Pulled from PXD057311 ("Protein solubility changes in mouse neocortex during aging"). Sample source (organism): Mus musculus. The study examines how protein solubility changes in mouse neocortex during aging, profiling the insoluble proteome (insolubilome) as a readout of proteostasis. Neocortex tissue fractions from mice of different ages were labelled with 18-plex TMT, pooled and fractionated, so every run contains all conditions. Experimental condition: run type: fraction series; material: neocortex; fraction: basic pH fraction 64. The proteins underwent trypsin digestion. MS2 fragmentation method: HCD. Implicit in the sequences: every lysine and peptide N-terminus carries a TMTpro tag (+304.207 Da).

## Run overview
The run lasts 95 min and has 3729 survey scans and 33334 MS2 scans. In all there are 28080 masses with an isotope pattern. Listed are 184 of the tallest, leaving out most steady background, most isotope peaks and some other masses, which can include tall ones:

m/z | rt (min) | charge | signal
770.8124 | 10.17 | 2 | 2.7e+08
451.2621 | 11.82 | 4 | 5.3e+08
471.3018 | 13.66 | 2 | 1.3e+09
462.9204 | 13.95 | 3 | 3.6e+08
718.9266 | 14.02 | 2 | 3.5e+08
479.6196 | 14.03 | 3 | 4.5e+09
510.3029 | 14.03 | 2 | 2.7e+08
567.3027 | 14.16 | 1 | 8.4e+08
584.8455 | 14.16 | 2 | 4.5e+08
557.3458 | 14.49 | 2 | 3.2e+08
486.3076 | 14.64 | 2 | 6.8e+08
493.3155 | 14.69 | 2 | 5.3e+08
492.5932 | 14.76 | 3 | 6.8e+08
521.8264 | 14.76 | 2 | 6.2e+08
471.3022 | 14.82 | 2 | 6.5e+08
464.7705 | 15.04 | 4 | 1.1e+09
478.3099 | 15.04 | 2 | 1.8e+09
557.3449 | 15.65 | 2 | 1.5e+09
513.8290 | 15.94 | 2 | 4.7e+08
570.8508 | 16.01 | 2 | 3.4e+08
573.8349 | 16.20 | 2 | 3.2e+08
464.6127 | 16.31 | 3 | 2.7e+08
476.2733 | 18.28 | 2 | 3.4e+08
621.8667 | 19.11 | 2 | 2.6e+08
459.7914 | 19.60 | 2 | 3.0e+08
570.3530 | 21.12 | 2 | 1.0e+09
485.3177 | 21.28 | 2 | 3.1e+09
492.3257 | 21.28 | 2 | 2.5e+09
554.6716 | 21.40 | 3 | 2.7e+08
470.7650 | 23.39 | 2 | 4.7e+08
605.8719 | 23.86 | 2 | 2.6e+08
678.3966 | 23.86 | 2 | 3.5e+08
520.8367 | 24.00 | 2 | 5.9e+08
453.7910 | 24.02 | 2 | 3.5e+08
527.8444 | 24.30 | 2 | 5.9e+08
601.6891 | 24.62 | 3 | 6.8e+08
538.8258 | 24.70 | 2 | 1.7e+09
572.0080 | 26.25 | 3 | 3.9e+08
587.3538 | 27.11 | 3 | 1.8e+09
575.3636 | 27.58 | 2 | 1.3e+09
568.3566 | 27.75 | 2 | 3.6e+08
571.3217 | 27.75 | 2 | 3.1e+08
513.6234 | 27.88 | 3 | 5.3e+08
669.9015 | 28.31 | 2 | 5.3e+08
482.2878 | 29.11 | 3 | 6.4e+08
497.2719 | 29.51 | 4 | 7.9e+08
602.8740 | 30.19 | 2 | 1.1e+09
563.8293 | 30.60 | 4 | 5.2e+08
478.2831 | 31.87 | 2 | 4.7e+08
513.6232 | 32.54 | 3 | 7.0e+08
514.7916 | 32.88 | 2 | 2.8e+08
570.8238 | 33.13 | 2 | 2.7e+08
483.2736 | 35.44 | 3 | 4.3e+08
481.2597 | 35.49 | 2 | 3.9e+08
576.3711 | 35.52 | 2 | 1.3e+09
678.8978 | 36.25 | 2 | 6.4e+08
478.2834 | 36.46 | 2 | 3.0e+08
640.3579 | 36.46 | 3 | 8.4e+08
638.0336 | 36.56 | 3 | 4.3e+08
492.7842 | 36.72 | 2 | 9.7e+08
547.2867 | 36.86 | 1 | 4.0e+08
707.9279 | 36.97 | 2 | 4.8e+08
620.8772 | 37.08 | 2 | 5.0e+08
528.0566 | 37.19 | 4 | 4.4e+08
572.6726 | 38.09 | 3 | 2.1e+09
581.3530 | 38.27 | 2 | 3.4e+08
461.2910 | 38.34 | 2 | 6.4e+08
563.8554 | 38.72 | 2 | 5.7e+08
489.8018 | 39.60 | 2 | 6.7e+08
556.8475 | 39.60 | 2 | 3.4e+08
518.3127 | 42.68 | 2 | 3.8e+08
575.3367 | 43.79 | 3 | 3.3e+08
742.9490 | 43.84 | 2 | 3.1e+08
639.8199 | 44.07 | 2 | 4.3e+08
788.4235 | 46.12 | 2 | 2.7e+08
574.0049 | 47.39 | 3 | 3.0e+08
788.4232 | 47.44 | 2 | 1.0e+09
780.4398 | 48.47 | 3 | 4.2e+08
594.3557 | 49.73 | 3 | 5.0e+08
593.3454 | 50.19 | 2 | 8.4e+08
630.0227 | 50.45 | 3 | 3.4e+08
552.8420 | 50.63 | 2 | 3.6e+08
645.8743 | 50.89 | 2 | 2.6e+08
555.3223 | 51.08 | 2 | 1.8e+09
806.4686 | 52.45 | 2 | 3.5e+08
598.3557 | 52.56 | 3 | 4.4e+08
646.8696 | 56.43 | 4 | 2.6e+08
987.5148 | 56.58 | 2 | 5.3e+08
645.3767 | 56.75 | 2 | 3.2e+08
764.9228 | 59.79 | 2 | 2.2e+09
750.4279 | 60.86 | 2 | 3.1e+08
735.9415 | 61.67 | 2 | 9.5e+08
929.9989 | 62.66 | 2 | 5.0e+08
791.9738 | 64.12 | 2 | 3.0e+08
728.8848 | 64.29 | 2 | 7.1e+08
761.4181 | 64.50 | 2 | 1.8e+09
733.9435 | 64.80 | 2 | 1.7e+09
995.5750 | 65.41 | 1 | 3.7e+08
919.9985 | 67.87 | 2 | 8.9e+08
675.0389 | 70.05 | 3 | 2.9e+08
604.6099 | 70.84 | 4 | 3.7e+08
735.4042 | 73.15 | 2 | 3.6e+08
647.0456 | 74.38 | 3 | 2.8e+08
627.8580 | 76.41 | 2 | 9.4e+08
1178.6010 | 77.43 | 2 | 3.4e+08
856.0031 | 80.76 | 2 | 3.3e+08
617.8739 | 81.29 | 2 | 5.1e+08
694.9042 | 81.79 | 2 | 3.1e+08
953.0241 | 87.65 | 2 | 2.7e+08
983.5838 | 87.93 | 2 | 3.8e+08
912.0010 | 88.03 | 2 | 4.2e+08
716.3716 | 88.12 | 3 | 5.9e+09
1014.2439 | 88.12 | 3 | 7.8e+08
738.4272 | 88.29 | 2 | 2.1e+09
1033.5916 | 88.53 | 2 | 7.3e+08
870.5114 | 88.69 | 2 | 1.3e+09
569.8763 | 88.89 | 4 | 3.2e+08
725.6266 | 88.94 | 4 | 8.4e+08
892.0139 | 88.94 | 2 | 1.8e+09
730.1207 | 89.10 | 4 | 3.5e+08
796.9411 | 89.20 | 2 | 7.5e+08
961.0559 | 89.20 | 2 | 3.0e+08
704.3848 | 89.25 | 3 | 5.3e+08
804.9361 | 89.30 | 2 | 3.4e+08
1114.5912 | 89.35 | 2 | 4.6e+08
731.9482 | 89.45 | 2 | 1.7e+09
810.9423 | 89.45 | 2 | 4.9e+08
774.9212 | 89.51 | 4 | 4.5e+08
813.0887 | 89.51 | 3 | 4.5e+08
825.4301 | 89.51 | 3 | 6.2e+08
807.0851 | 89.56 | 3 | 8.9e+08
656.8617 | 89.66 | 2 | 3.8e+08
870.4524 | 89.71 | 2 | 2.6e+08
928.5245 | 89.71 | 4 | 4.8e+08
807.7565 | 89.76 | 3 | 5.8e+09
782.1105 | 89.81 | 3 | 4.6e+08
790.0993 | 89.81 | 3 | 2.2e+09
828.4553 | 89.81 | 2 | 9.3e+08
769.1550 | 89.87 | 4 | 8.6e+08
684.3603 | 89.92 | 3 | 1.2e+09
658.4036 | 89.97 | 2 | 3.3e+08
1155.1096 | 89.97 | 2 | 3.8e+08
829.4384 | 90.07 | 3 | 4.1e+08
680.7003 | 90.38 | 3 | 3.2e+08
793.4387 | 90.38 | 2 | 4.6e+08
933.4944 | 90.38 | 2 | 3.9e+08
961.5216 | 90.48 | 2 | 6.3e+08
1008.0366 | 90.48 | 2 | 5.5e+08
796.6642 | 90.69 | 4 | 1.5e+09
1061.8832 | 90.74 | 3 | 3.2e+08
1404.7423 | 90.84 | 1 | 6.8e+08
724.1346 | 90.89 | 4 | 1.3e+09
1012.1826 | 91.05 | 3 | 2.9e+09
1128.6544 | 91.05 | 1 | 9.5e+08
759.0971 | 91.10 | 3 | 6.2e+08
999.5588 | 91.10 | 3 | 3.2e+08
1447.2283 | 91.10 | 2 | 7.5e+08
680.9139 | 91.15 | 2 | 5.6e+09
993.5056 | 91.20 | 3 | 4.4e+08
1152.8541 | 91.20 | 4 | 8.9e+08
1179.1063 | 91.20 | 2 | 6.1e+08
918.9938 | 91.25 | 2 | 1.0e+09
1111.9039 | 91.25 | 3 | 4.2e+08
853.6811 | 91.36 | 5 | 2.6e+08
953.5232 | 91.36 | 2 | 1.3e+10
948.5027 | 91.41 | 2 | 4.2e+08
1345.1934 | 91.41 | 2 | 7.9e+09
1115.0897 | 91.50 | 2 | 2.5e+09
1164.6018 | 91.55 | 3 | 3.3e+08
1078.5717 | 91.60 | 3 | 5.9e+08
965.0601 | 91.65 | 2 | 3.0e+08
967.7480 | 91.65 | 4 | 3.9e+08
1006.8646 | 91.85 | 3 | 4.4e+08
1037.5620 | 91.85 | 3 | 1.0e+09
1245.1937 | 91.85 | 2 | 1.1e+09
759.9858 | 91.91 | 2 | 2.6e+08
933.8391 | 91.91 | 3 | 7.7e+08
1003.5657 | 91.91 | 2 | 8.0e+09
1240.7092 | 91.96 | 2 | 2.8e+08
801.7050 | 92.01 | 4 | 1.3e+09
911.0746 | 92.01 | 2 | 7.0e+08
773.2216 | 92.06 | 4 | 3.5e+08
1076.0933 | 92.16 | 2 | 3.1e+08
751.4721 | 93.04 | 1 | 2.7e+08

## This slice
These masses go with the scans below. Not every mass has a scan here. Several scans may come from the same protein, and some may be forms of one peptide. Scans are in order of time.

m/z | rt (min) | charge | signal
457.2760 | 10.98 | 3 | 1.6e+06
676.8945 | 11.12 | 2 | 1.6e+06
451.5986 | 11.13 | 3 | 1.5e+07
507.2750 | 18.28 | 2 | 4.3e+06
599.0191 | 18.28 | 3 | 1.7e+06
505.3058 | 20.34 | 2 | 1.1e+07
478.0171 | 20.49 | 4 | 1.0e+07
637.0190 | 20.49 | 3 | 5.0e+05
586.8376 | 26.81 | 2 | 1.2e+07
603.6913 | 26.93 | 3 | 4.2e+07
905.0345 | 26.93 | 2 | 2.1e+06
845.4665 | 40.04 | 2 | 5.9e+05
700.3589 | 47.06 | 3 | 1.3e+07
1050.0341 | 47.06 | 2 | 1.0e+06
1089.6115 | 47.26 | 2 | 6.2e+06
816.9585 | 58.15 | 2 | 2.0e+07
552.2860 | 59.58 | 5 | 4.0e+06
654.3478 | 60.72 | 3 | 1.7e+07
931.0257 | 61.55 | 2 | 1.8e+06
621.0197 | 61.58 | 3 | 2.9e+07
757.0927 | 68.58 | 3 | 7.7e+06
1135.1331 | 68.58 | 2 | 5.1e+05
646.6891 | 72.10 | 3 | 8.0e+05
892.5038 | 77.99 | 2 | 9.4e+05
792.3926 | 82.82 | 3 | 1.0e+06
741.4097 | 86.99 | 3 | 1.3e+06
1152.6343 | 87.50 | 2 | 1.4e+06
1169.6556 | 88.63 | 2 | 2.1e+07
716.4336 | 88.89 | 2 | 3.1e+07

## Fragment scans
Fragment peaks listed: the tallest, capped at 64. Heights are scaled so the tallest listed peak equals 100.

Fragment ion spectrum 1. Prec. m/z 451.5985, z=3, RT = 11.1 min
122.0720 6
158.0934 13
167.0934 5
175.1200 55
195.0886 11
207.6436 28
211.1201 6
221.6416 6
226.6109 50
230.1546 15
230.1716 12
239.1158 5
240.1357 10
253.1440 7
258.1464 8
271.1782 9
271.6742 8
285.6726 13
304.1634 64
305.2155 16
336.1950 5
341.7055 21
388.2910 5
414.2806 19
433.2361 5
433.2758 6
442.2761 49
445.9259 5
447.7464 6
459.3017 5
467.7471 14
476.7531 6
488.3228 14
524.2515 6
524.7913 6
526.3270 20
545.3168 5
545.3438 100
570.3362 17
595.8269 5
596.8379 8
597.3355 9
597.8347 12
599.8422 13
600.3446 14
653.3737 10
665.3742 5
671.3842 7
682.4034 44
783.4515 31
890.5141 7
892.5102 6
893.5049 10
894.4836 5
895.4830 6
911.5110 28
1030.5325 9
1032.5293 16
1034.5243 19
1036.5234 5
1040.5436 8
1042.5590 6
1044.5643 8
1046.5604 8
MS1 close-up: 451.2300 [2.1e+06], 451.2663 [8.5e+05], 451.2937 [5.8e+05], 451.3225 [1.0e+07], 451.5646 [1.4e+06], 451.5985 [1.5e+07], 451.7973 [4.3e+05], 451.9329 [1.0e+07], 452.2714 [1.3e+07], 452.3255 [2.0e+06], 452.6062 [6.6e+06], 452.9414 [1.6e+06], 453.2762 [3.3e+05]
Likeliest peptide: HQTHGSLLR
Certainty: very strong, 99%
Lower-ranked matches: none close
What each peak is:
- y1-NH3, 158.0934
- internal HG-CO, 167.0934
- y1, 175.1200
- internal HG, 195.0886
- internal TH-CO, 211.1201
- b1²⁺, 221.6416
- internal TH, 239.1158
- internal GSL-H2O, 240.1357
- internal GSL, 258.1464
- y2-NH3, 271.1782
- b2²⁺, 285.6726
- whole tag, 305.2155
- b3²⁺, 336.1950
- y6²⁺, 341.7055
- a1, 414.2806
- b5²⁺, 433.2361
- b1, 442.2761
- parent-NH3³⁺, 445.9259
- y8-NH3²⁺, 447.7464
- b6-H2O²⁺, 467.7471
- b6²⁺, 476.7531
- y4, 488.3228
- y5, 545.3438
- b2, 570.3362
- b3-H2O, 653.3737
- y6-NH3, 665.3742
- b3, 671.3842
- y6, 682.4034
- y7, 783.4515
- y8-H2O, 893.5049
- y8-NH3, 894.4836
- y8, 911.5110

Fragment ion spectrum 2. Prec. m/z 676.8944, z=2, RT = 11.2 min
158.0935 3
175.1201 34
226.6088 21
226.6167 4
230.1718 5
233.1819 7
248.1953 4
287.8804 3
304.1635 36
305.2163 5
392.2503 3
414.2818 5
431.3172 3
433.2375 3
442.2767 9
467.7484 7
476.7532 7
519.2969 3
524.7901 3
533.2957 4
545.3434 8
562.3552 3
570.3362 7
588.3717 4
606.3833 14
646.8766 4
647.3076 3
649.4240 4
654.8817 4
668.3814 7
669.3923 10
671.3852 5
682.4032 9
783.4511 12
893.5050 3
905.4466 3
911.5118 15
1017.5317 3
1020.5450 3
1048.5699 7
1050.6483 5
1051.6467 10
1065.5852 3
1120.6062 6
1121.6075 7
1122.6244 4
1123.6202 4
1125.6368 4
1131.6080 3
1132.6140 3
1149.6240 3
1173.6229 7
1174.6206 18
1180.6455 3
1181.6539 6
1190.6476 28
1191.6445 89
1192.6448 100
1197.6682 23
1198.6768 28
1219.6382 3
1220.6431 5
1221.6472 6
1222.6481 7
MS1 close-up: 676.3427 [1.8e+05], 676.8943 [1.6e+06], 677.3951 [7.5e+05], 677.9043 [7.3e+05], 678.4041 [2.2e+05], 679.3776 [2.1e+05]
Same neutral mass as scan 1, at another charge and at about the same time. Shared peaks include scan 1's b3, b5²⁺, b6²⁺, y1, y5, y6, y7 and y8.
Likeliest peptide: HQTHGSLLR
Certainty: very strong, 99%
Lower-ranked matches: none close
What each peak is:
- y1-NH3, 158.0935
- y1, 175.1201
- whole tag, 305.2163
- a1, 414.2818
- b5²⁺, 433.2375
- b1, 442.2767
- b6-H2O²⁺, 467.7484
- b6²⁺, 476.7532
- b7²⁺, 533.2957
- y5, 545.3434
- b2, 570.3362
- parent-NH3²⁺, 668.3814
- b3, 671.3852
- y6, 682.4032
- y7, 783.4511
- y8-H2O, 893.5050
- y8, 911.5118
- b7, 1065.5852

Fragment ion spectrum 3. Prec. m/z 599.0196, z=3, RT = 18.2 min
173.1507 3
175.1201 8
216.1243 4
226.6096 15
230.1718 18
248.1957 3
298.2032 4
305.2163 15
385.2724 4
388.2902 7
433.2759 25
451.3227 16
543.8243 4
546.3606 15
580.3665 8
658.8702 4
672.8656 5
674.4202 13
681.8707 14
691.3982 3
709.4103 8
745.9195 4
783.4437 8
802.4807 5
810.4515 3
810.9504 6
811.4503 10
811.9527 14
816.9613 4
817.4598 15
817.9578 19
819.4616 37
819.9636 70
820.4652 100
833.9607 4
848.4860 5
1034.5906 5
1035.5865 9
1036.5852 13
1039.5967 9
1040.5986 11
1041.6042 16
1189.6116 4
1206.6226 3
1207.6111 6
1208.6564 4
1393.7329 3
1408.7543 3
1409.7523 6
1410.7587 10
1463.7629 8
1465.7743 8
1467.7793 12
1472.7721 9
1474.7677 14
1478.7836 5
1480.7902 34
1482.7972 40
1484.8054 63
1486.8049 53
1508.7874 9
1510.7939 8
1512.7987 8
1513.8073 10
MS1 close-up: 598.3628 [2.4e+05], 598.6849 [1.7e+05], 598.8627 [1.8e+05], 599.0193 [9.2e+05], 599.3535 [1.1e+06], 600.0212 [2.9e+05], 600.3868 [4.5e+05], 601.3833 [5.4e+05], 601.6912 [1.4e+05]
Likeliest peptide: QLQQQREEK
Certainty: strong, 90%
Lower-ranked matches: none close
What each peak is:
- whole tag, 305.2163
- b1, 433.2759
- y1, 451.3227
- b6²⁺, 543.8243
- b2, 546.3606
- y2, 580.3665
- b8²⁺, 672.8656
- b3, 674.4202
- y3-H2O, 691.3982
- y3, 709.4103
- b4, 802.4807
- y4-NH3, 848.4860

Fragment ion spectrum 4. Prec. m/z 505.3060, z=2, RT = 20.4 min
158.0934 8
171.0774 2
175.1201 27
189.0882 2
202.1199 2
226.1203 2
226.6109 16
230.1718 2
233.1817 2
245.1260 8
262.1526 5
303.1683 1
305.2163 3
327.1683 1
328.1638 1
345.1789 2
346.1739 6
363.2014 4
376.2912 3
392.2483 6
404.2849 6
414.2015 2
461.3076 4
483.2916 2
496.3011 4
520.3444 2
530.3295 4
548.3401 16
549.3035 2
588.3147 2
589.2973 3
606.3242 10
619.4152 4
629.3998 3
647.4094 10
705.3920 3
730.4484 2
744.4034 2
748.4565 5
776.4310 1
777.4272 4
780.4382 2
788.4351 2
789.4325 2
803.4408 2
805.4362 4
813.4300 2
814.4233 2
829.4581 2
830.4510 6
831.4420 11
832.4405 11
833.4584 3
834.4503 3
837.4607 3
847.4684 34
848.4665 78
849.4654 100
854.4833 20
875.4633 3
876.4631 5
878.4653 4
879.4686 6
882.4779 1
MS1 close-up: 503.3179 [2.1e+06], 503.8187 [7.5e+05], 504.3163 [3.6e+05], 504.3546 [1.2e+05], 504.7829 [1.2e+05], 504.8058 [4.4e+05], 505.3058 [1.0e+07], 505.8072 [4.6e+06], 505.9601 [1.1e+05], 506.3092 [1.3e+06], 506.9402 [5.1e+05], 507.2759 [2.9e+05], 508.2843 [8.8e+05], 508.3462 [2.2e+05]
Likeliest peptide: VGSVTSR
Certainty: very strong, 99%
Lower-ranked matches: none close
What each peak is:
- y1-NH3, 158.0934
- y1, 175.1201
- y2-NH3, 245.1260
- y2, 262.1526
- whole tag, 305.2163
- internal GSVT, 345.1789
- y3-NH3, 346.1739
- y3, 363.2014
- a1, 376.2912
- b1, 404.2849
- b2, 461.3076
- parent-H2O²⁺, 496.3011
- a3, 520.3444
- b3-H2O, 530.3295
- b3, 548.3401
- y5, 549.3035
- y6-H2O, 588.3147
- y6-NH3, 589.2973
- y6, 606.3242
- a4, 619.4152
- b4-H2O, 629.3998
- b4, 647.4094
- b5-H2O, 730.4484
- b5, 748.4565

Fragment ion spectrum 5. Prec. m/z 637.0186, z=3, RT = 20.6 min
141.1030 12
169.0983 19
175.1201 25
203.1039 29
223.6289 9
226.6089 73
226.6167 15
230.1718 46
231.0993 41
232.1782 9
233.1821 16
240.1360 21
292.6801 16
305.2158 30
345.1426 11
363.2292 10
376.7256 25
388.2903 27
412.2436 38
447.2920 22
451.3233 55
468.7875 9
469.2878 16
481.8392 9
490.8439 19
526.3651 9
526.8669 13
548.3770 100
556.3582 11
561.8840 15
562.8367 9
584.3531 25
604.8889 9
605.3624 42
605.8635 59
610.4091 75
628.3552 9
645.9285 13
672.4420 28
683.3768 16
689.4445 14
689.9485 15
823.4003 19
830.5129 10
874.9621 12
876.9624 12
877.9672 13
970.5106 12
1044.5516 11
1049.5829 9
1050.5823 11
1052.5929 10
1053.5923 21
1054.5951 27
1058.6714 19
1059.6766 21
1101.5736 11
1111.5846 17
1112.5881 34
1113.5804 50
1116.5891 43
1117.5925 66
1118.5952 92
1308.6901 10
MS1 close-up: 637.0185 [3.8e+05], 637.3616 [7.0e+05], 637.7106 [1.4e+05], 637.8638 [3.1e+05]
Likeliest peptide: AAHPAAIVAAGGGDRDR
Certainty: strong, 90%
Lower-ranked matches: none close
What each peak is:
- y1, 175.1201
- y3²⁺, 223.6289
- b3²⁺, 292.6801
- whole tag, 305.2158
- b5²⁺, 376.7256
- b6²⁺, 412.2436
- b2, 447.2920
- b7²⁺, 468.7875
- a3, 556.3582
- b3, 584.3531

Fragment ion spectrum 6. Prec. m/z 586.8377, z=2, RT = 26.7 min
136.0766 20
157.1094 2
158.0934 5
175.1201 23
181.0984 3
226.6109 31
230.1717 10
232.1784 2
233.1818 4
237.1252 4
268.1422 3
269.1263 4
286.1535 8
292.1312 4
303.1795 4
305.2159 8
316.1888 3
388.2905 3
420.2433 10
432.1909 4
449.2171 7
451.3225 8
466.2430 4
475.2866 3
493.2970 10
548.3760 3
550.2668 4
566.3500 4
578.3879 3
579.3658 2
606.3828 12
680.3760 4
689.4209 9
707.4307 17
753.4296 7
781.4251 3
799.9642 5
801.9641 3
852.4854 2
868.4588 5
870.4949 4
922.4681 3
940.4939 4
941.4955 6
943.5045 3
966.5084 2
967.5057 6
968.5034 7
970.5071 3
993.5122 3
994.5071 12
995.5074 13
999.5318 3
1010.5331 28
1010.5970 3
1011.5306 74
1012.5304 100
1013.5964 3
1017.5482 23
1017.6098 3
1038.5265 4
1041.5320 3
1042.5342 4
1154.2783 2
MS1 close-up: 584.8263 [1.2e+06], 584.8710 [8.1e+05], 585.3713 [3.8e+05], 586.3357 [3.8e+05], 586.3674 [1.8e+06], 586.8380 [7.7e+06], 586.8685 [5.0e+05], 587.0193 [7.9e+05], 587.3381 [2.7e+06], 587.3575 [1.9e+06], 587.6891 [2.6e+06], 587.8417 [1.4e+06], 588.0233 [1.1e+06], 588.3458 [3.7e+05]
Likeliest peptide: STLTYQR
Certainty: very strong, 99%
Lower-ranked matches: none close
What each peak is:
- imm. Y, 136.0766
- y1-H2O, 157.1094
- y1-NH3, 158.0934
- y1, 175.1201
- y2-NH3, 286.1535
- y2, 303.1795
- whole tag, 305.2159
- internal TLT, 316.1888
- y3-NH3, 449.2171
- y3, 466.2430
- b2-H2O, 475.2866
- b2, 493.2970
- y4-NH3, 550.2668
- a3, 578.3879
- b3, 606.3828
- y5, 680.3760
- b4-H2O, 689.4209
- b4, 707.4307
- y6, 781.4251
- b5-H2O, 852.4854
- b5, 870.4949

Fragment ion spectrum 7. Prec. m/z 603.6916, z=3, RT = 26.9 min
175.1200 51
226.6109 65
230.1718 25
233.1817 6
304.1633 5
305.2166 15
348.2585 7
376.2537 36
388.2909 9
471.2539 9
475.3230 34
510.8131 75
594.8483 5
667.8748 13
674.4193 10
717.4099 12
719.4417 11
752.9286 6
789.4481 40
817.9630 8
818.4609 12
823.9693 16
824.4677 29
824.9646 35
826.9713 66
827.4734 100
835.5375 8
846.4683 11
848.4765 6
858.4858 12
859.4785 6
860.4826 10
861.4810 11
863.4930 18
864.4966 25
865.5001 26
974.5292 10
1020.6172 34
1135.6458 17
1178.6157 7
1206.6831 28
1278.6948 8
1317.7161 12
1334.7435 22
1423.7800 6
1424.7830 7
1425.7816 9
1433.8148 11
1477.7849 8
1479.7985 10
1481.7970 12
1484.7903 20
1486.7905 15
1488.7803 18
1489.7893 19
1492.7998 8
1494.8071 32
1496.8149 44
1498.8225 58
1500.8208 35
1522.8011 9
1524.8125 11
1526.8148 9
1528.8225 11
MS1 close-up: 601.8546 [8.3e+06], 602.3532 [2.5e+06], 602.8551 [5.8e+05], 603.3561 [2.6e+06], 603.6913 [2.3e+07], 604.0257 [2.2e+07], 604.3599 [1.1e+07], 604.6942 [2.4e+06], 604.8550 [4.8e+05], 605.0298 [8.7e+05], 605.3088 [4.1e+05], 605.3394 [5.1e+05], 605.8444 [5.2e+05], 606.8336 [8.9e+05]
Likeliest peptide: AVQADGQVKER
Certainty: very strong, 99%
Lower-ranked matches: none close
What each peak is:
- y1, 175.1200
- y2, 304.1633
- whole tag, 305.2166
- a1, 348.2585
- b1, 376.2537
- b2, 475.3230
- y6²⁺, 510.8131
- y9²⁺, 667.8748
- b4, 674.4193
- y10²⁺, 717.4099
- y3-NH3, 719.4417
- b5, 789.4481
- y4, 835.5375
- b6, 846.4683
- b7, 974.5292
- y6, 1020.6172
- y7, 1135.6458
- y8, 1206.6831
- y9-NH3, 1317.7161
- y9, 1334.7435
- y10, 1433.8148

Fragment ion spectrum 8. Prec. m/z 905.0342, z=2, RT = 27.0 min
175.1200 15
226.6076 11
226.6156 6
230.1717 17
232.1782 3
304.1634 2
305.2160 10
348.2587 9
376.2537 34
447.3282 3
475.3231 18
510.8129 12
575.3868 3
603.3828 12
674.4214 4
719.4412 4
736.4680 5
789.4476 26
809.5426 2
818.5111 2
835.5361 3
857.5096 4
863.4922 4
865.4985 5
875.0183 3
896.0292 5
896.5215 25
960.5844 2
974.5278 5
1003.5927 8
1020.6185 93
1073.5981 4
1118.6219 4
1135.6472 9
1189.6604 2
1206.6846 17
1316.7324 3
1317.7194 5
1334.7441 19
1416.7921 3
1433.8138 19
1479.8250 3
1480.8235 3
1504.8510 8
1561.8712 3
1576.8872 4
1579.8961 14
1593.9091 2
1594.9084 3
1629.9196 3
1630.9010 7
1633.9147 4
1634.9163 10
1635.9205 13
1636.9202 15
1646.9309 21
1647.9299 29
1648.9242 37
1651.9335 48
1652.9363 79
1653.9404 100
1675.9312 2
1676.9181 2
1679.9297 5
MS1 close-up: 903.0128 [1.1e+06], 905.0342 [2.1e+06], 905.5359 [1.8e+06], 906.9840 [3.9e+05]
Same neutral mass as scan 7, in a different charge state and at about the same time. The peaks in common include that scan's y2, y4, y6, y6²⁺, y7, y8, y9 and y10.
Likeliest peptide: AVQADGQVKER
Certainty: very strong, 99%
Lower-ranked matches: none close
What each peak is:
- y1, 175.1200
- y2, 304.1634
- whole tag, 305.2160
- a1, 348.2587
- b1, 376.2537
- a2, 447.3282
- b2, 475.3231
- y6²⁺, 510.8129
- a3, 575.3868
- b3, 603.3828
- b4, 674.4214
- y3-NH3, 719.4412
- y3, 736.4680
- b5, 789.4476
- y4-NH3, 818.5111
- y4, 835.5361
- parent-H2O²⁺, 896.0292
- parent-NH3²⁺, 896.5215
- b7, 974.5278
- y6-NH3, 1003.5927
- y6, 1020.6185
- b8, 1073.5981
- y7-NH3, 1118.6219
- y7, 1135.6472
- y8-NH3, 1189.6604
- y8, 1206.6846
- y9-H2O, 1316.7324
- y9-NH3, 1317.7194
- y9, 1334.7441
- y10-NH3, 1416.7921
- y10, 1433.8138

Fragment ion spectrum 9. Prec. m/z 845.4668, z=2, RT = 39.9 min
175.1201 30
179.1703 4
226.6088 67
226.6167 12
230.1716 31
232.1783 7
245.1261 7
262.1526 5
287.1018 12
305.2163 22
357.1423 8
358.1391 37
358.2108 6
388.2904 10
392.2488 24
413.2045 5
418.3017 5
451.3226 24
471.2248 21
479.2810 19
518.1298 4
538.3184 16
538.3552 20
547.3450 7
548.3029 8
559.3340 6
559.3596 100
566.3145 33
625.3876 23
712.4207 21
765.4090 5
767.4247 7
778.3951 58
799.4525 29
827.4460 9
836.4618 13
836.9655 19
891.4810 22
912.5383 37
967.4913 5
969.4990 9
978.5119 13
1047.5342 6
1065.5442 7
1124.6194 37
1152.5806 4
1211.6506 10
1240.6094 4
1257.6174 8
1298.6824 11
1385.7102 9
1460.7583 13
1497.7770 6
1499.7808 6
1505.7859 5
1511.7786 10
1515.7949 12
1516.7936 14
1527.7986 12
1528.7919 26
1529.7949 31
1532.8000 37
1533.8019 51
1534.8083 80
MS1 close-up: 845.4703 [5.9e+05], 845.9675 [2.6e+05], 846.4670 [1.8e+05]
Likeliest peptide: SSSPDLSSSSK
Certainty: very strong, 99%
Lower-ranked matches: none close
What each peak is:
- whole tag, 305.2163
- b1, 392.2488
- internal SPDL, 413.2045
- y1, 451.3226
- b2, 479.2810
- a3, 538.3184
- y2, 538.3552
- b3-H2O, 548.3029
- b3, 566.3145
- y3, 625.3876
- y4, 712.4207
- b5, 778.3951
- y5, 799.4525
- parent-H2O²⁺, 836.4618
- parent-H2O²⁺ iso1, 836.9655
- b6, 891.4810
- y6, 912.5383
- b7, 978.5119
- b8-H2O, 1047.5342
- b8, 1065.5442
- y8, 1124.6194
- b9, 1152.5806
- y9, 1211.6506
- y10, 1298.6824

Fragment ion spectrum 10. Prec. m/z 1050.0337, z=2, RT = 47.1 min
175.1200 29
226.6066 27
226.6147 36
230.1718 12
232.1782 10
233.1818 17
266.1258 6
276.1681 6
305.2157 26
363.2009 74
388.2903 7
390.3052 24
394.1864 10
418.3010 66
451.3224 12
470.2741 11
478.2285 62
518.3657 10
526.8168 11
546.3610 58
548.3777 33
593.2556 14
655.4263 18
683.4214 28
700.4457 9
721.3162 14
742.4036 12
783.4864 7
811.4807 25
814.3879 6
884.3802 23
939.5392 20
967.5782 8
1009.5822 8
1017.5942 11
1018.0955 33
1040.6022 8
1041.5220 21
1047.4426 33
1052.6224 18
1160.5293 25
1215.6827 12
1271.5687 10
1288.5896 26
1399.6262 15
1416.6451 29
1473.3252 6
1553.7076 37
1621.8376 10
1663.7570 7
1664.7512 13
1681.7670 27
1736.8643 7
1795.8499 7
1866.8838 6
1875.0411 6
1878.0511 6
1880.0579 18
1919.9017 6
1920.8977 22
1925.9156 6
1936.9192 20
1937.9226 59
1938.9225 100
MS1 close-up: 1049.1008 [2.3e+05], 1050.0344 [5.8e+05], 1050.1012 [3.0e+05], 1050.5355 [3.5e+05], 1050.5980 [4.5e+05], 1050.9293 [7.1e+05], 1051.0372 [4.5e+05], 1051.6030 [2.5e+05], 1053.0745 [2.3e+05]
Likeliest peptide: LQHQQLYYQDDSTR
Certainty: very strong, 99%
Lower-ranked matches: none close
What each peak is:
- y1, 175.1200
- internal QH, 266.1258
- y2, 276.1681
- whole tag, 305.2157
- y3, 363.2009
- a1, 390.3052
- internal QHQ, 394.1864
- b1, 418.3010
- y4, 478.2285
- a2, 518.3657
- b2, 546.3610
- y5, 593.2556
- a3, 655.4263
- b3, 683.4214
- y6, 721.3162
- a4, 783.4864
- b4, 811.4807
- y7, 884.3802
- b5, 939.5392
- parent-NH3²⁺, 1041.5220
- y8, 1047.4426
- b6, 1052.6224
- y9, 1160.5293
- b7, 1215.6827
- y10-NH3, 1271.5687
- y10, 1288.5896
- y11-NH3, 1399.6262
- y11, 1416.6451
- y12, 1553.7076
- b10, 1621.8376
- y13-H2O, 1663.7570
- y13-NH3, 1664.7512
- y13, 1681.7670
- b11, 1736.8643

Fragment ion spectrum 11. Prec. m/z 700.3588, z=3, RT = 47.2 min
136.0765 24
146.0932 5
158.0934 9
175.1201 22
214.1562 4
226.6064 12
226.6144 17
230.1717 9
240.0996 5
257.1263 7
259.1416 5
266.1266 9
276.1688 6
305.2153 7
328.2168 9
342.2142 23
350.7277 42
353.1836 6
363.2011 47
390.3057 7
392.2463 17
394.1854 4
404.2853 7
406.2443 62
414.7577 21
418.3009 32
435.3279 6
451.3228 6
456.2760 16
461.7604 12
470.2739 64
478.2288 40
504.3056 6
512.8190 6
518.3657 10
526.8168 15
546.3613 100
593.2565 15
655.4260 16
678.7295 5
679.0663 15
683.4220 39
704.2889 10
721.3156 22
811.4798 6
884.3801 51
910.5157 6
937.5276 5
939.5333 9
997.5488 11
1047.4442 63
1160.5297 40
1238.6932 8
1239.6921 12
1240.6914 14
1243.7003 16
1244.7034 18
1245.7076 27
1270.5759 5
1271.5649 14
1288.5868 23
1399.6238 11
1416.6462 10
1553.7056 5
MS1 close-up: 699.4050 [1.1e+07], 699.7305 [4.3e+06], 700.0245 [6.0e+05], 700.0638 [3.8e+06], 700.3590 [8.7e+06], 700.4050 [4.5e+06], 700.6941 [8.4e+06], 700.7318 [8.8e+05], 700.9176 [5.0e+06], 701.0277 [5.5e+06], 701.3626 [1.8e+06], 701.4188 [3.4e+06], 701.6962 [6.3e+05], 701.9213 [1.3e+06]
Same neutral mass as scan 10, at another charge and at about the same time. Shared peaks include scan 10's y5, y6, y7, y8, y9, y10, y11 and y12.
Likeliest peptide: LQHQQLYYQDDSTR
Certainty: very strong, 99%
Lower-ranked matches: none close
What each peak is:
- imm. Y, 136.0765
- y1-NH3, 158.0934
- y1, 175.1201
- internal QQ, 257.1263
- y2-NH3, 259.1416
- internal QH, 266.1266
- y2, 276.1688
- whole tag, 305.2153
- b3²⁺, 342.2142
- y3, 363.2011
- a1, 390.3057
- internal QHQ, 394.1854
- b4²⁺, 406.2443
- b1, 418.3009
- b5-NH3²⁺, 461.7604
- b5²⁺, 470.2739
- y4, 478.2288
- a2, 518.3657
- b6²⁺, 526.8168
- b2, 546.3613
- y5, 593.2565
- a3, 655.4260
- b3, 683.4220
- y6-NH3, 704.2889
- y6, 721.3156
- b4, 811.4798
- y7, 884.3801
- b5, 939.5333
- y8, 1047.4442
- y9, 1160.5297
- y10-H2O, 1270.5759
- y10-NH3, 1271.5649
- y10, 1288.5868
- y11-NH3, 1399.6238
- y11, 1416.6462
- y12, 1553.7056

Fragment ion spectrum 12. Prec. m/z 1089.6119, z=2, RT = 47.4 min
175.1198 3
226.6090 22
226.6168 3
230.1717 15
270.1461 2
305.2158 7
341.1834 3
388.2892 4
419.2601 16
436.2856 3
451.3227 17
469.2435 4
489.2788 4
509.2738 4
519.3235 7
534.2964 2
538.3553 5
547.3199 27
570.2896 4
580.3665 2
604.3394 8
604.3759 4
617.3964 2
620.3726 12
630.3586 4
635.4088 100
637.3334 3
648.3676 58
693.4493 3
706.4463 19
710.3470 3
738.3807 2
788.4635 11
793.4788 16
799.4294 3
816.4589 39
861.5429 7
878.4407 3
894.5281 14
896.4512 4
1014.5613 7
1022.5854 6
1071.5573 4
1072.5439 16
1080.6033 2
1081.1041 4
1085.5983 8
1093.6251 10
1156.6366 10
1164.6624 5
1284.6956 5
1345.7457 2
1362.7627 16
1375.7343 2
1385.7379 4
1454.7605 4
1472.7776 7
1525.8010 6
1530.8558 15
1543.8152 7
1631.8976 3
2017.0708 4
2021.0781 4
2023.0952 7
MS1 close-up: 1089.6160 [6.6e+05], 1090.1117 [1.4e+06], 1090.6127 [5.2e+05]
Likeliest peptide: NQTPAPTAAQTSAPSK
Certainty: very strong, 99%
Lower-ranked matches: none close
What each peak is:
- internal TPA, 270.1461
- whole tag, 305.2158
- internal APTA, 341.1834
- b1, 419.2601
- y1, 451.3227
- internal PTAAQ, 469.2435
- internal PAPTAA, 509.2738
- a2, 519.3235
- y2, 538.3553
- b2, 547.3199
- internal PTAAQT, 570.2896
- y3-H2O, 617.3964
- a3, 620.3726
- b3-H2O, 630.3586
- y3, 635.4088
- b3, 648.3676
- y4, 706.4463
- a5, 788.4635
- y5, 793.4788
- b5-NH3, 799.4294
- b5, 816.4589
- y6, 894.5281
- b7, 1014.5613
- y7, 1022.5854
- parent-H2O²⁺, 1080.6033
- parent-NH3²⁺, 1081.1041
- b8, 1085.5983
- y8, 1093.6251
- b9, 1156.6366
- y9, 1164.6624
- b10, 1284.6956
- y11-NH3, 1345.7457
- y11, 1362.7627
- b11, 1385.7379
- b12-H2O, 1454.7605
- b12, 1472.7776
- b13-H2O, 1525.8010
- y13, 1530.8558
- b13, 1543.8152
- y14, 1631.8976

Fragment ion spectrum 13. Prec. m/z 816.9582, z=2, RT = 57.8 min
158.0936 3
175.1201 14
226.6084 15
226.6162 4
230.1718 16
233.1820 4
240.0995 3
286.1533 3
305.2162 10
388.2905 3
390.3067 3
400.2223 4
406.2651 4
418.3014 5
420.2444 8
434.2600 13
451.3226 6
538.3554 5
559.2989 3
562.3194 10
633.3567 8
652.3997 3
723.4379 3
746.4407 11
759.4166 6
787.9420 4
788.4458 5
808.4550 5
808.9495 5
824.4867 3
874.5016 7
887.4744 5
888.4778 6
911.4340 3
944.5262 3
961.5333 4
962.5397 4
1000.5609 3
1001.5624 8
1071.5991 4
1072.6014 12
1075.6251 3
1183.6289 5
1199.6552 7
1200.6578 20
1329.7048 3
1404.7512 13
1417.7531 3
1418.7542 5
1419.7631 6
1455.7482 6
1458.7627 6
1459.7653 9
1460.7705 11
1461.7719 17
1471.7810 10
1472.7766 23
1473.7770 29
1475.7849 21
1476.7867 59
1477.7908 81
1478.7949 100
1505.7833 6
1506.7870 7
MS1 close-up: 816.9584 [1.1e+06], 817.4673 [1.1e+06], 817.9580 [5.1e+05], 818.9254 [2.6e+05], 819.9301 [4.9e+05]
Likeliest peptide: EQALQSLQQQR
Certainty: very strong, 99%
Lower-ranked matches: none close
What each peak is:
- y1-NH3, 158.0936
- y1, 175.1201
- y2-NH3, 286.1533
- whole tag, 305.2162
- a1, 406.2651
- b1, 434.2600
- y4, 559.2989
- b2, 562.3194
- b3, 633.3567
- b4, 746.4407
- y6, 759.4166
- b5, 874.5016
- y7, 887.4744
- b6, 961.5333
- b6 iso1, 962.5397
- y8, 1000.5609
- y9, 1071.5991
- y10, 1199.6552

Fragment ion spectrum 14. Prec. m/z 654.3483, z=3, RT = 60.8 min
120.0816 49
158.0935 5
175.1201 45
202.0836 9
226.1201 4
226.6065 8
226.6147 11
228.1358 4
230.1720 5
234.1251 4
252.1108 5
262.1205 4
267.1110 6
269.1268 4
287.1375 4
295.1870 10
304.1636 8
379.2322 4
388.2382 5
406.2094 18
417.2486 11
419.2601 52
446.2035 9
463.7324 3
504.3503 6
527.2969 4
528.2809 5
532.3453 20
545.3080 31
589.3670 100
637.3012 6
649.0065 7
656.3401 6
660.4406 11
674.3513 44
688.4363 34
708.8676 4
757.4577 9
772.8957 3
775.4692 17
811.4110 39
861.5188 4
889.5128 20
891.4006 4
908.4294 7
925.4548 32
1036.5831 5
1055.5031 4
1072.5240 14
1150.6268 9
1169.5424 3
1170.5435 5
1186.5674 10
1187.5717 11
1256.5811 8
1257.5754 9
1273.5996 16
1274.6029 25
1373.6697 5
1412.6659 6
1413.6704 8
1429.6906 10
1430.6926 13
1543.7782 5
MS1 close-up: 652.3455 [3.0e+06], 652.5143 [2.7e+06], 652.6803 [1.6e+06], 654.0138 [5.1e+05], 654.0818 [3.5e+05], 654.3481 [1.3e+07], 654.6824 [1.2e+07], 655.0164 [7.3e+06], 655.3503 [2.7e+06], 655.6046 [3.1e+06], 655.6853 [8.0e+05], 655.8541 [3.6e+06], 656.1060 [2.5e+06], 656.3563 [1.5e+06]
Likeliest peptide: NLGVSNFNHEQLER
Certainty: very strong, 99%
Lower-ranked matches: none close
What each peak is:
- imm. F, 120.0816
- y1-NH3, 158.0935
- y1, 175.1201
- internal SN, 202.0836
- internal NF-CO, 234.1251
- internal NH, 252.1108
- internal NF, 262.1205
- internal HE, 267.1110
- y2-NH3, 287.1375
- y2, 304.1636
- y6²⁺, 406.2094
- y3, 417.2486
- b1, 419.2601
- a2, 504.3503
- y4-H2O, 527.2969
- y4-NH3, 528.2809
- b2, 532.3453
- y4, 545.3080
- b3, 589.3670
- y10²⁺, 637.3012
- y5-H2O, 656.3401
- a4, 660.4406
- y5, 674.3513
- b4, 688.4363
- b10²⁺, 708.8676
- b5-H2O, 757.4577
- b11²⁺, 772.8957
- b5, 775.4692
- y6, 811.4110
- a6, 861.5188
- b6, 889.5128
- y7-NH3, 908.4294
- y7, 925.4548
- b7, 1036.5831
- y8-NH3, 1055.5031
- y8, 1072.5240
- b8, 1150.6268
- y9-NH3, 1169.5424
- y9-NH3 iso1, 1170.5435
- y9, 1186.5674
- y9 iso1, 1187.5717
- y10-NH3, 1256.5811
- y10-NH3 iso1, 1257.5754
- y10, 1273.5996
- y12-NH3, 1412.6659
- y12-NH3 iso1, 1413.6704
- y12, 1429.6906
- y12 iso1, 1430.6926

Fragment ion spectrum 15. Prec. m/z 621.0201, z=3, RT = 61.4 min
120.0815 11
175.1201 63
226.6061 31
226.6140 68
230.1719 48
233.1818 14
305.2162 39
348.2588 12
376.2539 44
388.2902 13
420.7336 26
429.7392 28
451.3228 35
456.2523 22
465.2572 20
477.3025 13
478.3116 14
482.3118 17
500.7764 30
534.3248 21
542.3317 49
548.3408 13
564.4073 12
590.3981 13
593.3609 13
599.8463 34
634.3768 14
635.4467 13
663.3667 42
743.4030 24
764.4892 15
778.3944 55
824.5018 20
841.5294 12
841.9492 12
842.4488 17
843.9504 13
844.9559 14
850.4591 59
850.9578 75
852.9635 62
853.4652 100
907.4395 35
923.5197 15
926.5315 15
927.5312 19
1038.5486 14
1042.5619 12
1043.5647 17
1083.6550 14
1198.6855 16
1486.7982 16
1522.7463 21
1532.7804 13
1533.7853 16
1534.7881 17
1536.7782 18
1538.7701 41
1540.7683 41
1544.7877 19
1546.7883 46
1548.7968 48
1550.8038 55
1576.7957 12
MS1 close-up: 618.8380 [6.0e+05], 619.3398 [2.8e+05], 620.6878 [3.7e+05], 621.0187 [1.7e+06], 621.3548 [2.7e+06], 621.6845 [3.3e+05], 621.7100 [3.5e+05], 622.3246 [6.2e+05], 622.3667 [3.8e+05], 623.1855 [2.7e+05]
Likeliest peptide: ATADDELSFKR
Certainty: very strong, 99%
Lower-ranked matches: none close
What each peak is:
- imm. F, 120.0815
- y1, 175.1201
- whole tag, 305.2162
- a1, 348.2588
- b1, 376.2539
- b2, 477.3025
- y6²⁺, 542.3317
- b3, 548.3408
- y2-NH3, 590.3981
- y7²⁺, 599.8463
- b4, 663.3667
- y10²⁺, 743.4030
- b5, 778.3944
- y4-NH3, 824.5018
- y4, 841.5294
- b6, 907.4395
- y6, 1083.6550
- y7, 1198.6855

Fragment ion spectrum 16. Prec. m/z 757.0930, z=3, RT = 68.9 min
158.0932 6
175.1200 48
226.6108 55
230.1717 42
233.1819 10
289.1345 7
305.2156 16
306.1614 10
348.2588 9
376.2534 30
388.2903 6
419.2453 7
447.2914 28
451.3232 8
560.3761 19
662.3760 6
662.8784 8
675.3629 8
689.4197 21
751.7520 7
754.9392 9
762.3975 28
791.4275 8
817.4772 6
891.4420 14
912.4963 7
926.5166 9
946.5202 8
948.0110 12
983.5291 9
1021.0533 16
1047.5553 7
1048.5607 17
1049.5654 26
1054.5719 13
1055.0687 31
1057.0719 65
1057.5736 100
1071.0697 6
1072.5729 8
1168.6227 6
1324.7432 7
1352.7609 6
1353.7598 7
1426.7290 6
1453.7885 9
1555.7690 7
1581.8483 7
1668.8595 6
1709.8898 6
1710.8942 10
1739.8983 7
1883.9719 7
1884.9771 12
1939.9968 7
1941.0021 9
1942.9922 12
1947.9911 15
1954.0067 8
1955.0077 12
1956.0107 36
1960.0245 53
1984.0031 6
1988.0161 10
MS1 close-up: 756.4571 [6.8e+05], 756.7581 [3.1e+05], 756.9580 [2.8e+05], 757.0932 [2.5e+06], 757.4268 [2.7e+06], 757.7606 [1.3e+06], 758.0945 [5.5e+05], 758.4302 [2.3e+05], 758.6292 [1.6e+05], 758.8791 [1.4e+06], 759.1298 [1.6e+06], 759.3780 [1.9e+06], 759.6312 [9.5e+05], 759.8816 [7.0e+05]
Likeliest peptide: AALEQEKESQQLMR
Certainty: very strong, 99%
Lower-ranked matches: none close
What each peak is:
- y1-NH3, 158.0932
- y1, 175.1200
- y2-NH3, 289.1345
- whole tag, 305.2156
- y2, 306.1614
- a1, 348.2588
- b1, 376.2534
- y3, 419.2453
- b2, 447.2914
- b3, 560.3761
- y8²⁺, 662.3760
- y8²⁺ iso1, 662.8784
- y5, 675.3629
- b4, 689.4197
- y6, 762.3975
- b5, 817.4772
- y7, 891.4420
- b6, 946.5202
- y11, 1709.8898
- y11 iso1, 1710.8942

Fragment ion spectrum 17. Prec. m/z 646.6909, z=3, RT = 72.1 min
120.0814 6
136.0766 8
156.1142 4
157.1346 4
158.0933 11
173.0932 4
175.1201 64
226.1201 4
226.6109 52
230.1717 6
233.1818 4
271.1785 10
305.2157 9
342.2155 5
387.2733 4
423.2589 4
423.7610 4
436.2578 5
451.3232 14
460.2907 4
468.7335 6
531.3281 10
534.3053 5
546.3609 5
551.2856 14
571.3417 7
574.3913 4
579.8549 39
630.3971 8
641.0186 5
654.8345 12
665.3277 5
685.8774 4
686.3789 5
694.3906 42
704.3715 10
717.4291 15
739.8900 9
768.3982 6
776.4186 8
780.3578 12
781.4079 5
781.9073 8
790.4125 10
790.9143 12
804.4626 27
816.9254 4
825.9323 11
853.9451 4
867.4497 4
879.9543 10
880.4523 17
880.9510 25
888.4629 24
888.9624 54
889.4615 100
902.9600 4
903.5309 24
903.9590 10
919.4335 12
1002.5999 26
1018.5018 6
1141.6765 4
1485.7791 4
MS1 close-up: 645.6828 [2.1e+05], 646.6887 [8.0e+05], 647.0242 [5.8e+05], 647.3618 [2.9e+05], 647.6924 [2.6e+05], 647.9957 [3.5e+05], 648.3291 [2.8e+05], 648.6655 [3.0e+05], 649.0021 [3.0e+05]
Likeliest peptide: MDNDRVVSSVATALR
Certainty: very strong, 99%
Lower-ranked matches: none close
What each peak is:
- y1-NH3, 158.0933
- internal AT, 173.0932
- y1, 175.1201
- y2-NH3, 271.1785
- whole tag, 305.2157
- y3-NH3, 342.2155
- b1, 436.2578
- y4, 460.2907
- b5²⁺, 468.7335
- y5, 531.3281
- b2, 551.2856
- y11-NH3²⁺, 571.3417
- y11²⁺, 579.8549
- y6, 630.3971
- parent-NH3³⁺, 641.0186
- b9²⁺, 654.8345
- b3, 665.3277
- y13-NH3²⁺, 685.8774
- y13-NH3²⁺ iso1, 686.3789
- y13²⁺, 694.3906
- b10²⁺, 704.3715
- y7, 717.4291
- b11²⁺, 739.8900
- b4, 780.3578
- b12-H2O²⁺, 781.4079
- b12-H2O²⁺ iso1, 781.9073
- b12²⁺, 790.4125
- b12²⁺ iso1, 790.9143
- y8, 804.4626
- b13-H2O²⁺, 816.9254
- b13²⁺, 825.9323
- y9, 903.5309
- b5-NH3, 919.4335
- y10, 1002.5999
- b6-NH3, 1018.5018
- y11-NH3, 1141.6765
- y14-NH3, 1485.7791

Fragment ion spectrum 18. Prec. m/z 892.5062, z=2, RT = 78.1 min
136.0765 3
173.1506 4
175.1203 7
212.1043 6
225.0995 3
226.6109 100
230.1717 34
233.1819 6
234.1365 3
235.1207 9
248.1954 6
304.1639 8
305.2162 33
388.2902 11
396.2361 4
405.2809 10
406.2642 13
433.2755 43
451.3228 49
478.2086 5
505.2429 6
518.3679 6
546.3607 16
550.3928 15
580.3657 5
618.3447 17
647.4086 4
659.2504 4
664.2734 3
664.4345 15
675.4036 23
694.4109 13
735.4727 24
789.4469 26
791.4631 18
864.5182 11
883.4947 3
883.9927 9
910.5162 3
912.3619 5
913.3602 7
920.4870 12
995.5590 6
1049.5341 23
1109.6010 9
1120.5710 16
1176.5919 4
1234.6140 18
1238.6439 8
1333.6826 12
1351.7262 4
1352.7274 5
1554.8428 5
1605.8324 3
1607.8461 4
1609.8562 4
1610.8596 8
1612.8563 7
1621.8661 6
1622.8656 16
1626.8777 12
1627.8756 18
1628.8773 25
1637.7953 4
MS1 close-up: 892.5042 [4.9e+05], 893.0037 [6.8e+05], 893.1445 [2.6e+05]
Likeliest peptide: QLENMEANVK
Certainty: very strong, 99%
Lower-ranked matches: none close
What each peak is:
- whole tag, 305.2162
- a1, 405.2809
- b1, 433.2755
- y1, 451.3228
- a2, 518.3679
- b2, 546.3607
- y2, 550.3928
- a3, 647.4086
- y3, 664.4345
- b3, 675.4036
- y4, 735.4727
- b4, 789.4469
- y5, 864.5182
- parent-H2O²⁺, 883.4947
- parent-NH3²⁺, 883.9927
- b5, 920.4870
- y6, 995.5590
- b6, 1049.5341
- y7, 1109.6010
- b7, 1120.5710
- b8, 1234.6140
- y8, 1238.6439
- b9, 1333.6826
- y9, 1351.7262
- y9 iso1, 1352.7274

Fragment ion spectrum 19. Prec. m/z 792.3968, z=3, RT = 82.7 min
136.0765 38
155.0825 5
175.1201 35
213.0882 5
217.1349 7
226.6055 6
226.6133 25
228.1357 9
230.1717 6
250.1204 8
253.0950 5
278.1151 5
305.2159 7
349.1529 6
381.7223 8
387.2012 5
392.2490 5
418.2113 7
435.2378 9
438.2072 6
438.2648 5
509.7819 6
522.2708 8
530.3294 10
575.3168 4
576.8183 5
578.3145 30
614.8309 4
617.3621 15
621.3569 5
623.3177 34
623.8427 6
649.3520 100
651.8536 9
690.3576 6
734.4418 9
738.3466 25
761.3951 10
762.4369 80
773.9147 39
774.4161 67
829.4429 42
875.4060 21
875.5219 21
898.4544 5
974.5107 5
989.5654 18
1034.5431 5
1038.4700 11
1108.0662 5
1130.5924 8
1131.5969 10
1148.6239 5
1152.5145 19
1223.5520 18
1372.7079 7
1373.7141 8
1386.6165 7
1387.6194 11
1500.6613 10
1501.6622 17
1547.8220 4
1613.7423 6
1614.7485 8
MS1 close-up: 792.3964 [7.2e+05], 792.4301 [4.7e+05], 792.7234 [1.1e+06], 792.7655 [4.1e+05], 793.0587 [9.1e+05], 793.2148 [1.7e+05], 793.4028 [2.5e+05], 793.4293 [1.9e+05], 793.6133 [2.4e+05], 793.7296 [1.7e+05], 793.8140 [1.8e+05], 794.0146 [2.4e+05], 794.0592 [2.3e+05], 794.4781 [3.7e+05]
Likeliest peptide: SGEAIINYANYHDTSPYR
Certainty: very strong, 99%
Lower-ranked matches: none close
What each peak is:
- imm. Y, 136.0765
- y1, 175.1201
- internal IN, 228.1357
- internal NY-CO, 250.1204
- internal HD, 253.0950
- internal NY, 278.1151
- whole tag, 305.2159
- internal NYA, 349.1529
- b1, 392.2490
- y3-NH3, 418.2113
- y3, 435.2378
- y7²⁺, 438.2072
- y4, 522.2708
- b3, 578.3145
- a4, 621.3569
- y5, 623.3177
- b4, 649.3520
- a5, 734.4418
- y6, 738.3466
- b5, 762.4369
- y7, 875.4060
- b6, 875.5219
- b7, 989.5654
- y8, 1038.4700
- y9, 1152.5145
- y10, 1223.5520
- y11, 1386.6165
- y11 iso1, 1387.6194
- y12, 1500.6613
- y12 iso1, 1501.6622
- y13, 1613.7423
- y13 iso1, 1614.7485

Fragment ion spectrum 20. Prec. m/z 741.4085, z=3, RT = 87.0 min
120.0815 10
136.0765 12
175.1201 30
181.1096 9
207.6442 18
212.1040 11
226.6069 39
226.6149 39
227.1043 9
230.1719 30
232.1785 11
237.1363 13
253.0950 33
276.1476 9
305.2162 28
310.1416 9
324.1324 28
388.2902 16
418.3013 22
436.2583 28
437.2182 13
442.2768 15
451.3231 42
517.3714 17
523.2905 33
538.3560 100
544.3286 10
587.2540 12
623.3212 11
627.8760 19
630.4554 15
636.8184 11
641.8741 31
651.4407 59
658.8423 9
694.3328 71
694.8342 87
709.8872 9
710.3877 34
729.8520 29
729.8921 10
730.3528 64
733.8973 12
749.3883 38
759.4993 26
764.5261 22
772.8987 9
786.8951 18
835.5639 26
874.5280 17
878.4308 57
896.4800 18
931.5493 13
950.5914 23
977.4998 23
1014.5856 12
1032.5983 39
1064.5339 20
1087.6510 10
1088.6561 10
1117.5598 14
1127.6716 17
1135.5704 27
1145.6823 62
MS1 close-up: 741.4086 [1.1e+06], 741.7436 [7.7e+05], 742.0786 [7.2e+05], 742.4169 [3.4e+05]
Likeliest peptide: MSPEEVSAHDALISK
Certainty: very strong, 99%
Lower-ranked matches: none close
What each peak is:
- whole tag, 305.2162
- internal AHD, 324.1324
- b1, 436.2583
- internal HDAL, 437.2182
- y1, 451.3231
- b2, 523.2905
- y2, 538.3560
- y7²⁺, 544.3286
- b9²⁺, 636.8184
- y3, 651.4407
- b10²⁺, 694.3328
- b10²⁺ iso1, 694.8342
- b11²⁺, 729.8520
- b4, 749.3883
- y4, 764.5261
- y5, 835.5639
- b5, 878.4308
- y6, 950.5914
- b6, 977.4998
- b7, 1064.5339
- y7, 1087.6510
- y7 iso1, 1088.6561
- b8-H2O, 1117.5598
- b8, 1135.5704

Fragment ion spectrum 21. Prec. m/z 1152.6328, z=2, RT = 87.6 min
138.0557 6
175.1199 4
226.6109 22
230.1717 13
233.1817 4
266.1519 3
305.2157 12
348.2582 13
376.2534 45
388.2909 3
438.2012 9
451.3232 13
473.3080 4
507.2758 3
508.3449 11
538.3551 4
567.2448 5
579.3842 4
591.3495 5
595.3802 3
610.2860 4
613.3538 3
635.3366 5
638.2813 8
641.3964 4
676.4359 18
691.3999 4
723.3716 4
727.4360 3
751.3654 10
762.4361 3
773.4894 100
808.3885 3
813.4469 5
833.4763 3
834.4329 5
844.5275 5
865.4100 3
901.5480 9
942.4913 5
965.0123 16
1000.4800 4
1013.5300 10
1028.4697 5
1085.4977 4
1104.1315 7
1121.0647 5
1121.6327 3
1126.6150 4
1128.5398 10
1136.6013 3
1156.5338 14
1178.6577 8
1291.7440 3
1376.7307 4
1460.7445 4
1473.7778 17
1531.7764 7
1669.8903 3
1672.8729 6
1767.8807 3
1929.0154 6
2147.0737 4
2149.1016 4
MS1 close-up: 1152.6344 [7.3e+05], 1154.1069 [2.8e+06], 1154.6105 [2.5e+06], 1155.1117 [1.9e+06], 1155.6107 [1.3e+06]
Likeliest peptide: APPAGDEALGGYGAPPAGK
Certainty: very strong, 99%
Lower-ranked matches: none close
What each peak is:
- internal PPA, 266.1519
- whole tag, 305.2157
- a1, 348.2582
- b1, 376.2534
- internal PPAGD, 438.2012
- y1, 451.3232
- b2, 473.3080
- y2, 508.3449
- internal PPAGDE, 567.2448
- y3, 579.3842
- b4, 641.3964
- y4, 676.4359
- y5, 773.4894
- b6, 813.4469
- y6, 844.5275
- y7, 901.5480
- b7, 942.4913
- y18²⁺, 965.0123
- b8, 1013.5300
- y9, 1121.6327
- b9, 1126.6150
- y10, 1178.6577
- y11, 1291.7440
- b13, 1460.7445
- b14, 1531.7764
- y18, 1929.0154

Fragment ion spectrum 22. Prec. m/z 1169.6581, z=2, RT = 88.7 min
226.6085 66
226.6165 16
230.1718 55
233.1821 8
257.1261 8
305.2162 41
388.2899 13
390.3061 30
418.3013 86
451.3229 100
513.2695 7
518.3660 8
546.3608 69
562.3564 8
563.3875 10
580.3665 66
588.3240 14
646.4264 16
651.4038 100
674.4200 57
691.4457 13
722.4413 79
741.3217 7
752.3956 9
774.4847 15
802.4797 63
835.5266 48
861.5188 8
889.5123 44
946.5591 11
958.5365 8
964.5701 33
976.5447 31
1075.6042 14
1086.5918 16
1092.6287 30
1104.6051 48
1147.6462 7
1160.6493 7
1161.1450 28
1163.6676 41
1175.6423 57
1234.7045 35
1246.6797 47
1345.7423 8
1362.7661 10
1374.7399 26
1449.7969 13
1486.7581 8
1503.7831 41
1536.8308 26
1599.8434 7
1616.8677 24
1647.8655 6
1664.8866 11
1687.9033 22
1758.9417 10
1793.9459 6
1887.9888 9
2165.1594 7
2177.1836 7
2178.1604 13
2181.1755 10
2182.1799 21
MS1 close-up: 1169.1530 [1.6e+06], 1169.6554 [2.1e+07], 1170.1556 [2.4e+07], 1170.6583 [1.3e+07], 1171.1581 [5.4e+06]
Likeliest peptide: LQQQSSQAAQELAAEK
Certainty: very strong, 99%
Lower-ranked matches: none close
What each peak is:
- internal QQ, 257.1261
- whole tag, 305.2162
- a1, 390.3061
- b1, 418.3013
- y1, 451.3229
- a2, 518.3660
- b2, 546.3608
- y2-H2O, 562.3564
- y2, 580.3665
- a3, 646.4264
- y3, 651.4038
- b3, 674.4200
- y4, 722.4413
- a4, 774.4847
- b4, 802.4797
- y5, 835.5266
- a5, 861.5188
- b5, 889.5123
- y6-H2O, 946.5591
- b6-H2O, 958.5365
- y6, 964.5701
- b6, 976.5447
- y7-NH3, 1075.6042
- b7-H2O, 1086.5918
- y7, 1092.6287
- b7, 1104.6051
- a8, 1147.6462
- parent-H2O²⁺, 1160.6493
- parent-NH3²⁺, 1161.1450
- y8, 1163.6676
- b8, 1175.6423
- y9, 1234.7045
- b9, 1246.6797
- y10-NH3, 1345.7423
- y10, 1362.7661
- b10, 1374.7399
- y11, 1449.7969
- b11-NH3, 1486.7581
- b11, 1503.7831
- y12, 1536.8308
- b12-NH3, 1599.8434
- b12, 1616.8677
- y13-NH3, 1647.8655
- y13, 1664.8866
- b13, 1687.9033
- b14, 1758.9417
- b15, 1887.9888

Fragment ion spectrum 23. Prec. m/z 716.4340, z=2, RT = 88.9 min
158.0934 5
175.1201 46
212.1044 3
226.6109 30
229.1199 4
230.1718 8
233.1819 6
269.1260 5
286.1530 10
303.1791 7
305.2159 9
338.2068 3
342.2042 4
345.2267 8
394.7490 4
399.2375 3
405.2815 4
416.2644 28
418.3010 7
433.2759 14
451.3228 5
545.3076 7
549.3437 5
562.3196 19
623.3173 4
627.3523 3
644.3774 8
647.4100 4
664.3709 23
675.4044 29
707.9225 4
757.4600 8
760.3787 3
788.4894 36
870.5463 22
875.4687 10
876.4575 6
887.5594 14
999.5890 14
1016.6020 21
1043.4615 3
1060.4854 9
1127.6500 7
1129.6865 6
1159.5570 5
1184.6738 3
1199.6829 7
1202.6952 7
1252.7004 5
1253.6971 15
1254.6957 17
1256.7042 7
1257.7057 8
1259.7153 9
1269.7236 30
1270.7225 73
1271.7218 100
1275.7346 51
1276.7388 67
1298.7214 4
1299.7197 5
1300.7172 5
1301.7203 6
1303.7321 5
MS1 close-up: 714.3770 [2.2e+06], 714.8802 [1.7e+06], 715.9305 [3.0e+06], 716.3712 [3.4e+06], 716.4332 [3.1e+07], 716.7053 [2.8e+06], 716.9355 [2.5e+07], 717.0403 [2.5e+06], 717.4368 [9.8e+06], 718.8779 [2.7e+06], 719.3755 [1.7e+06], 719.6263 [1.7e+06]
Likeliest peptide: QELLVEIQR
Certainty: very strong, 99%
Lower-ranked matches: none close
What each peak is:
- y1-NH3, 158.0934
- y1, 175.1201
- y2-NH3, 286.1530
- y2, 303.1791
- whole tag, 305.2159
- internal LVE, 342.2042
- y3-NH3, 399.2375
- a1, 405.2815
- y3, 416.2644
- b1, 433.2759
- y4, 545.3076
- b2, 562.3196
- y5-NH3, 627.3523
- y5, 644.3774
- a3, 647.4100
- b3, 675.4044
- parent-NH3²⁺, 707.9225
- y6, 757.4600
- b4, 788.4894
- y7, 870.5463
- b5, 887.5594
- y8, 999.5890
- b6, 1016.6020
- b7, 1129.6865
Looks chimeric with: IMDPNIVGNEHYDVAR, 3+, precursor 716.37. Ions: y3 345.2267, b2 549.3437, y5 623.3173, b3 664.3709, y6 760.3787, b5 875.4687, y9 1060.4854, y10 1159.5570

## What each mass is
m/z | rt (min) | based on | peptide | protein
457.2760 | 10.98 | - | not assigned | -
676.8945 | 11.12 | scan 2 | HQTHGSLLR | Hspg2
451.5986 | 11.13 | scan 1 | HQTHGSLLR | Hspg2
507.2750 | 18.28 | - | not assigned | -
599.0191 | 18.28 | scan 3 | QLQQQREEK | Eea1
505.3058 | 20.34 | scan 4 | VGSVTSR | Pkp4
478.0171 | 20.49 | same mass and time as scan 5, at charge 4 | AAHPAAIVAAGGGDRDR | Akap17a
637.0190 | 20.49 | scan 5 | AAHPAAIVAAGGGDRDR | Akap17a
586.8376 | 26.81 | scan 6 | STLTYQR | Pkp4
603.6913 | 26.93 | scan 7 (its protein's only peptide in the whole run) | AVQADGQVKER | Pdcd6ip (rests on one peptide)
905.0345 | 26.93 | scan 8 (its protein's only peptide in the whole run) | AVQADGQVKER | Pdcd6ip (rests on one peptide)
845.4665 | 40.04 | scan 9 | SSSPDLSSSSK | Fry
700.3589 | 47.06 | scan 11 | LQHQQLYYQDDSTR | Pkp4
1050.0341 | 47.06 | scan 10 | LQHQQLYYQDDSTR | Pkp4
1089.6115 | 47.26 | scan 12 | NQTPAPTAAQTSAPSK | Dip2b
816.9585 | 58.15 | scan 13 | EQALQSLQQQR | Eea1
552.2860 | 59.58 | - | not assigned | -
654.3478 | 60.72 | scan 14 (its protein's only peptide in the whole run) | NLGVSNFNHEQLER | Akr1e2 (rests on one peptide)
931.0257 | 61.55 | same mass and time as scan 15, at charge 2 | ATADDELSFKR | Grb2
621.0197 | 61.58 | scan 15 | ATADDELSFKR | Grb2
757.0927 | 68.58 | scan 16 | AALEQEKESQQLMR | Eea1
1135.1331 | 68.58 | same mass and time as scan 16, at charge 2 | AALEQEKESQQLMR | Eea1
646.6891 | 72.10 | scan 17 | MDNDRVVSSVATALR | Pkp4
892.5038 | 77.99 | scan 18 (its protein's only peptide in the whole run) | QLENMEANVK | Ccnt1 (rests on one peptide)
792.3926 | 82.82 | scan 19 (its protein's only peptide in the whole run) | SGEAIINYANYHDTSPYR | Adgrl2 (rests on one peptide)
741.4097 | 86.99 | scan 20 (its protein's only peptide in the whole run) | MSPEEVSAHDALISK | UPF0524 protein C3orf70 homolog (Q6GQU0) (rests on one peptide)
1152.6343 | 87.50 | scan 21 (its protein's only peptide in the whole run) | APPAGDEALGGYGAPPAGK | Cdk5r2 (rests on one peptide)
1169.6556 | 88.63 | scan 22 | LQQQSSQAAQELAAEK | Eea1
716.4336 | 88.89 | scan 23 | QELLVEIQR | Cyth2

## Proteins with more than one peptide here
- Scans 3, 13, 16 and 22: 4 peptides of Early endosome antigen 1 (Eea1, Q8BL66). These scans cover residues 397-405, 747-757, 996-1011 and 1184-1197 of its 1411 residues.
- Scans 4, 6, 10, 11 and 17: 4 peptides of Plakophilin-4 (Pkp4, Q68FH0). These scans cover residues 287-293, 460-466, 882-896 and 1108-1121 of its 1190 residues.